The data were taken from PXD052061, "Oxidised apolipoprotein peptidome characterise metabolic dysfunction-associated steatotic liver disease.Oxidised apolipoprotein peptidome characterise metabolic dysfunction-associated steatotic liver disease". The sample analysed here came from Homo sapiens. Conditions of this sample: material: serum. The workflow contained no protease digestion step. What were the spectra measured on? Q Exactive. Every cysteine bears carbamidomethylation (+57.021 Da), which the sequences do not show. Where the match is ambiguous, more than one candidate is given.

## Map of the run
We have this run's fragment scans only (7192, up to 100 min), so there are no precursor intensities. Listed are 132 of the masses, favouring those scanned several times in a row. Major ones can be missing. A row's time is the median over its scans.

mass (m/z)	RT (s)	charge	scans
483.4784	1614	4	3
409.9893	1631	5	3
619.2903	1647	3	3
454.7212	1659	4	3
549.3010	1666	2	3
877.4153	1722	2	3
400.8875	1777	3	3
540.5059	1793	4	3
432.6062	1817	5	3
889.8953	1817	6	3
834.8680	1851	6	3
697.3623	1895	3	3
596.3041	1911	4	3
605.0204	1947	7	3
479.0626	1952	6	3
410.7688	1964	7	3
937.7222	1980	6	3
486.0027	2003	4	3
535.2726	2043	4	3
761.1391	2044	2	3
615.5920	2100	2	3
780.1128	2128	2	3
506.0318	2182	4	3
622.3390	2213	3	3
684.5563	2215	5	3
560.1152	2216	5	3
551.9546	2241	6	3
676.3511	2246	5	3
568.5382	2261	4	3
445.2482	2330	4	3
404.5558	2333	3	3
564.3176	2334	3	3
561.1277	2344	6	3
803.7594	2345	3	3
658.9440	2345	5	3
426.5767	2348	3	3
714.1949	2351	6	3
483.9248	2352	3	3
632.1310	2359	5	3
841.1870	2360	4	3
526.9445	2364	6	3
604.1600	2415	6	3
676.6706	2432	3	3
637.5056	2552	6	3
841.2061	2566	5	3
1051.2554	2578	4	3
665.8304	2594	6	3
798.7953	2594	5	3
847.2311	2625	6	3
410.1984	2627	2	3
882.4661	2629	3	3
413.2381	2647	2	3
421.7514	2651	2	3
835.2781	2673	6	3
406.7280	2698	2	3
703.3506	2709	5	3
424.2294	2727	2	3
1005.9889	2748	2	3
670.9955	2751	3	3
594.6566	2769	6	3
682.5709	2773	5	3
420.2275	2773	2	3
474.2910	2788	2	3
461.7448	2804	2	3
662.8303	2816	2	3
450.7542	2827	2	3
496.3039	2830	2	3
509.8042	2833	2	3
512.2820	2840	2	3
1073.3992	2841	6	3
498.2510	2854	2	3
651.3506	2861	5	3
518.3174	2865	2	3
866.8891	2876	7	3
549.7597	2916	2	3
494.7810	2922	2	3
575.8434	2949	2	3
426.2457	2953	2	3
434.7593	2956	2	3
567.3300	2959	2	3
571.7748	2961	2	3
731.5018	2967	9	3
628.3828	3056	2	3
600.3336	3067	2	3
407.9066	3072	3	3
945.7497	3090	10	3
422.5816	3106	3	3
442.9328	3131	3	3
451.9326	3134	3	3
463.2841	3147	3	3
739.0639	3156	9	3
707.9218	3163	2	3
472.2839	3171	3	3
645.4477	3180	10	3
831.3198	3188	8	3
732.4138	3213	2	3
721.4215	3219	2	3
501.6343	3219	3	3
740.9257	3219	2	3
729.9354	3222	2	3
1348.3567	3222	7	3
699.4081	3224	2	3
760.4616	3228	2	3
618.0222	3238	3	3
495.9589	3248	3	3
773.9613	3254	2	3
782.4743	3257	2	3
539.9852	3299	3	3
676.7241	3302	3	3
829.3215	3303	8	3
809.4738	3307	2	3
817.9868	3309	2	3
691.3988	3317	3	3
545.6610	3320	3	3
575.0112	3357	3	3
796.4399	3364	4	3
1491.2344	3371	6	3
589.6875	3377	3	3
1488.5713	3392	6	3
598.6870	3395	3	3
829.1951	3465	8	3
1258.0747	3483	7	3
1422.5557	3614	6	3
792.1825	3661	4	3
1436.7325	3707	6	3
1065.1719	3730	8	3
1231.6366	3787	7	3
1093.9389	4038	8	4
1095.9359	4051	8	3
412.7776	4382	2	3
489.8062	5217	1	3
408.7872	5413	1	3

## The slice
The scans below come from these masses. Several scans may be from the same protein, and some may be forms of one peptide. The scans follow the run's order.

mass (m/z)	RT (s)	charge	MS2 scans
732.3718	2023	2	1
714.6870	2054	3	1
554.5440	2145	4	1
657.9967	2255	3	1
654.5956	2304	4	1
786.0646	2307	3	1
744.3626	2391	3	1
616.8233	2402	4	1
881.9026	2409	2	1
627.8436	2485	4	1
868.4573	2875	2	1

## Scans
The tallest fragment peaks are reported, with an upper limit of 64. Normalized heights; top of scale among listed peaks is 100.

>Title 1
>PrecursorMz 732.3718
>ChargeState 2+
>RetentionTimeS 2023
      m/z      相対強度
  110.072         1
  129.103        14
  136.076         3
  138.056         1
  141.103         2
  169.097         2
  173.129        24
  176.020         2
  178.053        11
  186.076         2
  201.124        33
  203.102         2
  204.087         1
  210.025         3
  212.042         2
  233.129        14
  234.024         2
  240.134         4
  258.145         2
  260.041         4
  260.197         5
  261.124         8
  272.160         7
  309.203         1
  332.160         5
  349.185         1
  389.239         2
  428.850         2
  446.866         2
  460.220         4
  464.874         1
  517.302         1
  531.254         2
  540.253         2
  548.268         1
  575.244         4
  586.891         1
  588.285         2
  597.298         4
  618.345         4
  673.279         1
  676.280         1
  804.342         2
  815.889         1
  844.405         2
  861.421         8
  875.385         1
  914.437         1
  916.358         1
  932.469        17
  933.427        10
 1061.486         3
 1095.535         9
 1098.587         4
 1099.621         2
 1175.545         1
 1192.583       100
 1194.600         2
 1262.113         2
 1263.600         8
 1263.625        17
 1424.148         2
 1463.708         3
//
Proposed peptides:
- SLAPYAQDTQEKL [99%]
Source protein: Apolipoprotein A-IV (APOA4, P06727)
Assigned peaks:
260.197: y2
389.239: y3
517.302: y4
618.345: y5
932.469: y8
1095.535: y9
548.268: y9++
1192.583: y10
1263.625: y11
201.124: b2
272.160: b3
844.405: y7-NH3
588.285: y10-NH3++
173.129: a2
141.103: int. AP-CO
169.097: int. AP
233.129: int. PY-CO
240.134: int. EK-H2O
258.145: int. EK
261.124: int. PY
332.160: int. APY
460.220: int. PYAQ
575.244: int. PYAQD
136.076: imm Y

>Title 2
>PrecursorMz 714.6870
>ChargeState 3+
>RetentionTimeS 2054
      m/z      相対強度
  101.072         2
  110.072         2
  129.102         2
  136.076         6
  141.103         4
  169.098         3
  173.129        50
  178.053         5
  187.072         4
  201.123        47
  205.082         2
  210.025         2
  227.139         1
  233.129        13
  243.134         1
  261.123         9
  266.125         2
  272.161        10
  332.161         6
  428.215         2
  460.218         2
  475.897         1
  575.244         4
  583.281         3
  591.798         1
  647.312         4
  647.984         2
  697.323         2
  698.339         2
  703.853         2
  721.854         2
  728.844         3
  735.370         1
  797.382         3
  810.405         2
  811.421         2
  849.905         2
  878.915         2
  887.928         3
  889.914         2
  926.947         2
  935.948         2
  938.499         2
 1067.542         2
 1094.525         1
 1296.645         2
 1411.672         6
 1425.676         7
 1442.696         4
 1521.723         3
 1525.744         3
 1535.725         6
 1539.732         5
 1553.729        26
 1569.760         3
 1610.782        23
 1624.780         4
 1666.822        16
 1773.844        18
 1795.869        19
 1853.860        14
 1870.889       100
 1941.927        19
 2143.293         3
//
Against scan 1, the neutral mass is about 678.31 Da heavier. Recurring here: scan 1's b2 and b3. Moved by the same mass: scan 1's y2 to 938.499 (y8 here), y3 to 1067.542 (y9 here), y5 to 1296.645 (y11 here), y8 to 1610.782 (y14 here), y9 to 1773.844 (y15 here).
Proposed peptides:
- SLAPYAQDTQEKLNHQLEG [99%]
Source protein: Apolipoprotein A-IV (APOA4, P06727)
Assigned peaks:
205.082: y2
583.281: y5
697.323: y6
810.405: y7
938.499: y8
1067.542: y9
1296.645: y11
1411.672: y12
1539.732: y13
1610.782: y14
1773.844: y15
1870.889: y16
935.948: y16++
1941.927: y17
647.984: y17+++
201.123: b2
272.161: b3
187.072: y2-H2O
428.215: y4-H2O
1521.723: y13-H2O
797.382: y14-NH3++
878.915: y15-NH3++
1853.860: y16-NH3
926.947: y16-H2O++
173.129: a2
141.103: int. AP-CO
169.098: int. AP
233.129: int. PY-CO
243.134: int. LE
261.123: int. PY
266.125: int. HQ
332.161: int. APY
460.218: int. PYAQ
575.244: int. PYAQD
101.072: imm Q
110.072: imm H
136.076: imm Y

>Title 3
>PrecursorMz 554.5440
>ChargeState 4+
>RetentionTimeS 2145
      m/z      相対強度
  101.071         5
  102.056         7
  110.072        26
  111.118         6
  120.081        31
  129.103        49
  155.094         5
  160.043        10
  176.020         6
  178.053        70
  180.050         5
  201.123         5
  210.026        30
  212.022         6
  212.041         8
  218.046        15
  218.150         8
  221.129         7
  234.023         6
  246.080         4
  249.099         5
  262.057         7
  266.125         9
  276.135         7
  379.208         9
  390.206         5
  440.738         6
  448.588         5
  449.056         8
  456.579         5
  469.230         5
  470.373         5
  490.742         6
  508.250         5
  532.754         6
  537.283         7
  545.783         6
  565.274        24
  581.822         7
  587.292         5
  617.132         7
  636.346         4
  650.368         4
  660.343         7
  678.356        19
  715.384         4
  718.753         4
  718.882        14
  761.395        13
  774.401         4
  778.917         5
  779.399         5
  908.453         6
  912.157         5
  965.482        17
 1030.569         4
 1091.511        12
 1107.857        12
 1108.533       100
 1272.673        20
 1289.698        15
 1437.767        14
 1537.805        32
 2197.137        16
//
Proposed peptides:
- HQLEGLTFQMKKNAEELKA [99%]
Source protein: Apolipoprotein A-IV (APOA4, P06727)
Assigned peaks:
218.150: y2
660.343: y6
774.401: y7
1289.698: y11
718.882: y12++
1537.805: y13
266.125: b2
379.208: b3
508.250: b4
565.274: b5
678.356: b6
779.399: b7
390.206: b7++
201.123: y2-NH3
1272.673: y11-NH3
636.346: y11-H2O++
249.099: b2-NH3
761.395: b7-H2O
908.453: b8-H2O
101.071: imm Q
102.056: imm E
110.072: imm H
120.081: imm F

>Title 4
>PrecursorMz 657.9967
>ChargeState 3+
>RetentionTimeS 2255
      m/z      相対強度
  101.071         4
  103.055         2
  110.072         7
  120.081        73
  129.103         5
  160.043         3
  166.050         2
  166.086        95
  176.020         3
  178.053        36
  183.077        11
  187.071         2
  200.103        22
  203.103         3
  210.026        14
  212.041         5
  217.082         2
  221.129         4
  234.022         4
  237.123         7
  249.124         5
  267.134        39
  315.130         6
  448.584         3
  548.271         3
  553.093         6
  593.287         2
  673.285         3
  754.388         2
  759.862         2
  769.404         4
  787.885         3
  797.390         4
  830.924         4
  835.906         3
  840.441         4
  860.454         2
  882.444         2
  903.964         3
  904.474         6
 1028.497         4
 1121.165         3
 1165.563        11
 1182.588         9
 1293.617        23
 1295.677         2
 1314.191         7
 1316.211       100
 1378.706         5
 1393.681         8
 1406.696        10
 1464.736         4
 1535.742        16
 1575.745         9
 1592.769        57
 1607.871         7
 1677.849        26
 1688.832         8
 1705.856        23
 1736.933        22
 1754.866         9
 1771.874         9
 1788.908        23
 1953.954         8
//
Proposed peptides:
- AQDTQEKLNHQLEGLTF [99%]
Source protein: Apolipoprotein A-IV (APOA4, P06727)
Assigned peaks:
166.086: y1
267.134: y2
200.103: b2
315.130: b3
673.285: b6
1028.497: b9
1165.563: b10
1293.617: b11
1406.696: b12
1535.742: b13
1592.769: b14
1705.856: b15
903.964: b16++
249.124: y2-H2O
548.271: y5-H2O
1754.866: y15-H2O
183.077: b2-NH3
759.862: b13-NH3++
1575.745: b14-NH3
787.885: b14-H2O++
1688.832: b15-NH3
1788.908: b16-H2O
1378.706: a12
1677.849: a15
187.071: int. EG
217.082: int. DT
101.071: imm Q
110.072: imm H
120.081: imm F

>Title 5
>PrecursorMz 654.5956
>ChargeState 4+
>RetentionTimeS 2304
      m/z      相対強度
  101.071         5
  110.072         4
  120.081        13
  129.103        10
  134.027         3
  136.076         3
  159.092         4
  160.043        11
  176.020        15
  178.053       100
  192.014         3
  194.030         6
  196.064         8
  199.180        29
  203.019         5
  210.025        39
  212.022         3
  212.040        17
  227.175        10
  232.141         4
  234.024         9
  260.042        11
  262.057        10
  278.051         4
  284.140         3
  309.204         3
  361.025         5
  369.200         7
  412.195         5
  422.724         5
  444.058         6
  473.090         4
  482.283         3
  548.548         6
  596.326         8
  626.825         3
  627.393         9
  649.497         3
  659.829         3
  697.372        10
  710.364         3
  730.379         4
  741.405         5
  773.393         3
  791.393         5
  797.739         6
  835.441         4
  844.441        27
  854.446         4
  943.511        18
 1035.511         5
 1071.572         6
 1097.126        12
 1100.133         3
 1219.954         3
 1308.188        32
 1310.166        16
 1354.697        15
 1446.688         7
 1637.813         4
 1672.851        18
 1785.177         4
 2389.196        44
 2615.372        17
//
Proposed peptides:
- IIGGQKAKM(ox)GNFPWQVFTNIHGR [90%]
Source protein: Complement C1r subcomponent (C1R, P00736)
Assigned peaks:
232.141: y2
369.200: y3
482.283: y4
596.326: y5
697.372: y6
844.441: y7
422.724: y7++
943.511: y8
1071.572: y9
1354.697: y11
2389.196: y21
227.175: b2
1672.851: b15
199.180: a2
1308.188: precursor++
2615.372: precursor
412.195: int. PWQ
101.071: imm Q
110.072: imm H
120.081: imm F
159.092: imm W

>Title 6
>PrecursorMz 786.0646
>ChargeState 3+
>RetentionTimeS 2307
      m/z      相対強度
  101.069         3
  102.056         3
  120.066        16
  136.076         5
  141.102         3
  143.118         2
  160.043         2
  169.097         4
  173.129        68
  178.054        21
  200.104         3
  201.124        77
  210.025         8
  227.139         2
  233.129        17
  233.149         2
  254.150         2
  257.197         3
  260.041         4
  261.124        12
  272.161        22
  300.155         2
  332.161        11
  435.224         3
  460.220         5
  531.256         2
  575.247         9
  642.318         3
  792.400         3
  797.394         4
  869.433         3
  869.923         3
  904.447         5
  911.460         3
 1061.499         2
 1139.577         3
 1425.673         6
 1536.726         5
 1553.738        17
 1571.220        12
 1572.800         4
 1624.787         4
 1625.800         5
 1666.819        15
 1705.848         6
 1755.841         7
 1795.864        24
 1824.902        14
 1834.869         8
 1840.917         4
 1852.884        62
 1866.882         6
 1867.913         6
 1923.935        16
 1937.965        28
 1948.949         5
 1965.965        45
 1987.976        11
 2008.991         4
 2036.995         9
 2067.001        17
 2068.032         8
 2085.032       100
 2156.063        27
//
Against scan 2, this peptide measures about 214.13 Da heavier. Recurring here: scan 2's b2 and b3. Shifted by that mass: scan 2's y6 to 911.460 (y8 here), y12 to 1625.800 (y14 here), y15 to 1987.976 (y17 here), y16 to 2085.032 (y18 here), y17 to 2156.063 (y19 here).
Proposed peptides:
- SLAPYAQDTQEKLNHQLEGLT [99%]
Source protein: Apolipoprotein A-IV (APOA4, P06727)
Assigned peaks:
120.066: y1
233.149: y2
911.460: y8
1625.800: y14
1987.976: y17
2085.032: y18
2156.063: y19
201.124: b2
272.161: b3
1824.902: b16
1937.965: b17
2067.001: b18
102.056: y1-H2O
254.150: b3-H2O
904.447: b16-NH3++
173.129: a2
141.102: int. AP-CO
169.097: int. AP
200.104: int. AQ
233.129: int. PY-CO
261.124: int. PY
300.155: int. LEG
332.161: int. APY
460.220: int. PYAQ
575.247: int. PYAQD
101.069: imm Q
136.076: imm Y

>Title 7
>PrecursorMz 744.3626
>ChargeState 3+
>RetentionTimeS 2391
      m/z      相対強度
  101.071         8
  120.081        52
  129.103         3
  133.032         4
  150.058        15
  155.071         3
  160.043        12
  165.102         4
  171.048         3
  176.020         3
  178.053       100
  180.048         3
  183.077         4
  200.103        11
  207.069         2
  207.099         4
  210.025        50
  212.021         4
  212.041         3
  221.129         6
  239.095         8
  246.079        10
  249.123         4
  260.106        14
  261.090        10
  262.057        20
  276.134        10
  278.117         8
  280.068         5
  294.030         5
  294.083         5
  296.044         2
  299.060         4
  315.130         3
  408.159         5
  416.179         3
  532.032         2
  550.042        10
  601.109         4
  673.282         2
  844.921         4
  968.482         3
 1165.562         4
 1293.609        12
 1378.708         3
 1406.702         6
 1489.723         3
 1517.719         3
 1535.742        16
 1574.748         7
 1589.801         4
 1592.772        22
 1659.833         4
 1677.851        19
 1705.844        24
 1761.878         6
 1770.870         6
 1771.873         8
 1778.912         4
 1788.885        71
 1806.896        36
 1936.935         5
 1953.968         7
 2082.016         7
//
Relative to scan 4, the neutral mass is about 259.10 Da heavier. Shared peaks include that scan's b3, b6, b10, b11, b12, b13, b14 and b15.
Proposed peptides:
- AQDTQEKLNHQLEGLTFQM [99%]
Source protein: Apolipoprotein A-IV (APOA4, P06727)
Assigned peaks:
150.058: y1
278.117: y2
200.103: b2
315.130: b3
416.179: b4
673.282: b6
1165.562: b10
1293.609: b11
1406.702: b12
1535.742: b13
1592.772: b14
1705.844: b15
1806.896: b16
1953.968: b17
2082.016: b18
260.106: y2-H2O
261.090: y2-NH3
408.159: y3-NH3
183.077: b2-NH3
1517.719: b13-H2O
1574.748: b14-H2O
844.921: b15-NH3++
1788.885: b16-H2O
1936.935: b17-NH3
968.482: b17-H2O++
1378.708: a12
1677.851: a15
1778.912: a16
221.129: int. TF-CO
249.123: int. TF
276.134: int. FQ
101.071: imm Q
120.081: imm F

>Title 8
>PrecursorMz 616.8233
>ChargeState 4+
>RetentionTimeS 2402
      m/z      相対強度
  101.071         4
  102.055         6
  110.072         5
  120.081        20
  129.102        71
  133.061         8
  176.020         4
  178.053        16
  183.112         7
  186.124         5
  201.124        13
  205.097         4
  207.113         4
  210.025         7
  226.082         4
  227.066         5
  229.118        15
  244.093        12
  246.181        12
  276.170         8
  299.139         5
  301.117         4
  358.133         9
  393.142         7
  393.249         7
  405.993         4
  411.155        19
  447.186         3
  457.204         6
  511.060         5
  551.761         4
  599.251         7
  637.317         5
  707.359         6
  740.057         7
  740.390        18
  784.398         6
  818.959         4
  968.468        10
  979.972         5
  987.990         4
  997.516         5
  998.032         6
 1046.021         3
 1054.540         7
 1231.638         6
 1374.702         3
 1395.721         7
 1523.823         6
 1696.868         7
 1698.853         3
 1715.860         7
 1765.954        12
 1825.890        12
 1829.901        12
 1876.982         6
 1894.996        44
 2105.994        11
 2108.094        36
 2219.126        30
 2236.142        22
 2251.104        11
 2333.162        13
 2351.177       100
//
Proposed peptides:
- IDQNVEELKGRLTPYADEFKV [99%]
Source protein: Apolipoprotein A-IV (APOA4, P06727)
Assigned peaks:
246.181: y2
393.249: y3
637.317: y5
968.468: y8
1395.721: y12
1523.823: y13
818.959: y14++
1765.954: y15
1894.996: y16
997.516: y17++
2108.094: y18
1054.540: y18++
2236.142: y19
2351.177: y20
784.398: y20+++
229.118: b2
2219.126: b19
1876.982: y16-H2O
1046.021: y18-NH3++
2333.162: y20-H2O
740.390: b13-NH3++
201.124: a2
186.124: int. KG
244.093: int. DQ
276.170: int. FK
358.133: int. DQN
447.186: int. PYAD
457.204: int. DQNV
101.071: imm Q
102.055: imm E
120.081: imm F

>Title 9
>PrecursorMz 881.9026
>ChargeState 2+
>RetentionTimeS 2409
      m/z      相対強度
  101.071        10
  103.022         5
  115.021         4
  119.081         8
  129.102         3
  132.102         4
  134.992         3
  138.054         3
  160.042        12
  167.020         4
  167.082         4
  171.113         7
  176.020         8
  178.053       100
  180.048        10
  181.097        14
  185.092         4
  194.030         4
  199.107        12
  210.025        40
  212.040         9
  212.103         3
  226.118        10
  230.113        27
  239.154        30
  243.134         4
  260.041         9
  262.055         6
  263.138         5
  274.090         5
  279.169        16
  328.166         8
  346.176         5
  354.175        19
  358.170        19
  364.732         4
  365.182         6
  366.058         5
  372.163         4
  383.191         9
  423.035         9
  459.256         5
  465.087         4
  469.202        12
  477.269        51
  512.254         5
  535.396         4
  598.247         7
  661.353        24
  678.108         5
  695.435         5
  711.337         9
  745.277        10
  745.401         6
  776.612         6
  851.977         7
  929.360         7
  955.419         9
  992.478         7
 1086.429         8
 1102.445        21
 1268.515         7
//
Proposed peptides:
- TQQPQQDEM(ox)PSPTFL [99%]
Source protein: Apolipoprotein C-II (APOC2, P02655)
Assigned peaks:
132.102: y1
279.169: y2
477.269: y4
661.353: y6
230.113: b2
358.170: b3
711.337: b6
1102.445: b9
459.256: y4-H2O
212.103: b2-H2O
1268.515: b11-H2O
328.166: int. PTF-H2O
346.176: int. PTF
354.175: int. QQP
383.191: int. PSPT
469.202: int. PQQD
598.247: int. PQQDE
745.277: int. PQQDEM(ox)
101.071: imm Q

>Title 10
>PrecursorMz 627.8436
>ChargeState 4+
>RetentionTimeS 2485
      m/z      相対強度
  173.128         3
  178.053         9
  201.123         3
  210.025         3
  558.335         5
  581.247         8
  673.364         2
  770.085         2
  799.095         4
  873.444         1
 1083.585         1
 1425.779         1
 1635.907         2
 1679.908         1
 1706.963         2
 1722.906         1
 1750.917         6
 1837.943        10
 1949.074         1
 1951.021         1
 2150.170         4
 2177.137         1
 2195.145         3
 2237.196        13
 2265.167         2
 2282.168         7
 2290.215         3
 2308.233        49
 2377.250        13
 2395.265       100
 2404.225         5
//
Proposed peptides:
- ISASAEELRQRLAPLAEDVRGNL [90%]
Source protein: Apolipoprotein A-IV (APOA4, P06727)
Assigned peaks:
558.335: y5
673.364: y6
873.444: y8
1083.585: y10
2150.170: y19
2237.196: y20
2308.233: y21
770.085: y21+++
2395.265: y22
799.095: y22+++
201.123: b2
1425.779: b13
1635.907: b15
1706.963: b16
1951.021: b18
2377.250: b22
2290.215: y21-H2O
173.128: a2

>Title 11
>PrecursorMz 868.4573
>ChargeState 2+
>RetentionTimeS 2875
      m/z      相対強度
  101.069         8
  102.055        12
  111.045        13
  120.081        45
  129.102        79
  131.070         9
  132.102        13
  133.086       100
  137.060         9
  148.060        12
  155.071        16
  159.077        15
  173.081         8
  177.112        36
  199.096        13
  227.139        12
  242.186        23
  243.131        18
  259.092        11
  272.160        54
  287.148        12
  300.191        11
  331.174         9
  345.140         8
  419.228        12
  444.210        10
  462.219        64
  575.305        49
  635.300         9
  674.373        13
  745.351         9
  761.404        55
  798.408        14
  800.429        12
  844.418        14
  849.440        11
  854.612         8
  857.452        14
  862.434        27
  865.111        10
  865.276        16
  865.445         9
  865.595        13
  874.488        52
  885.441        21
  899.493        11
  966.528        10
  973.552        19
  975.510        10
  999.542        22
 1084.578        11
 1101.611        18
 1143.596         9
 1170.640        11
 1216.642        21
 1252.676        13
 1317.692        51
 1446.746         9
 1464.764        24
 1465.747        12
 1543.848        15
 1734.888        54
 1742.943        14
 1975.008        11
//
Proposed peptides:
- TGIFTDQVLSVLKGEE [99%]
Source protein: Apolipoprotein C-II (APOC2, P02655)
Assigned peaks:
148.060: y1
462.219: y4
575.305: y5
674.373: y6
761.404: y7
874.488: y8
973.552: y9
1101.611: y10
1216.642: y11
1317.692: y12
1464.764: y13
159.077: b2
272.160: b3
419.228: b4
635.300: b6
862.434: b8
975.510: b9
259.092: y2-H2O
444.210: y4-H2O
857.452: y8-NH3
1084.578: y10-NH3
1446.746: y13-H2O
745.351: b7-H2O
844.418: b8-H2O
1143.596: b11-H2O
242.186: int. LK
300.191: int. VLS
345.140: int. TDQ
102.055: imm E
120.081: imm F

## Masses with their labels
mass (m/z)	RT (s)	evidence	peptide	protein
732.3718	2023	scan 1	SLAPYAQDTQEKL	APOA4
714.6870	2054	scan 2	SLAPYAQDTQEKLNHQLEG	APOA4
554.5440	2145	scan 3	HQLEGLTFQMKKNAEELKA	APOA4
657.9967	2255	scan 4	AQDTQEKLNHQLEGLTF	APOA4
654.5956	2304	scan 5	IIGGQKAKM(ox)GNFPWQVFTNIHGR	C1R
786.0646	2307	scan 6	SLAPYAQDTQEKLNHQLEGLT	APOA4
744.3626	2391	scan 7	AQDTQEKLNHQLEGLTFQM	APOA4
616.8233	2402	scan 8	IDQNVEELKGRLTPYADEFKV	APOA4
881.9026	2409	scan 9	TQQPQQDEM(ox)PSPTFL	APOC2
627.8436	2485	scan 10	ISASAEELRQRLAPLAEDVRGNL	APOA4
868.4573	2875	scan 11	TGIFTDQVLSVLKGEE	APOC2

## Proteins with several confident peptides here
- Scans 1, 2, 3, 4, 6, 7, 8 and 10: 8 peptides of Apolipoprotein A-IV (APOA4, P06727). These scans cover residues 190-210, 222-254 and 256-278 of its 396 residues.
- Scans 9 and 11: 2 peptides of Apolipoprotein C-II (APOC2, P02655). These scans cover residues 23-37 and 86-101 of its 101 residues.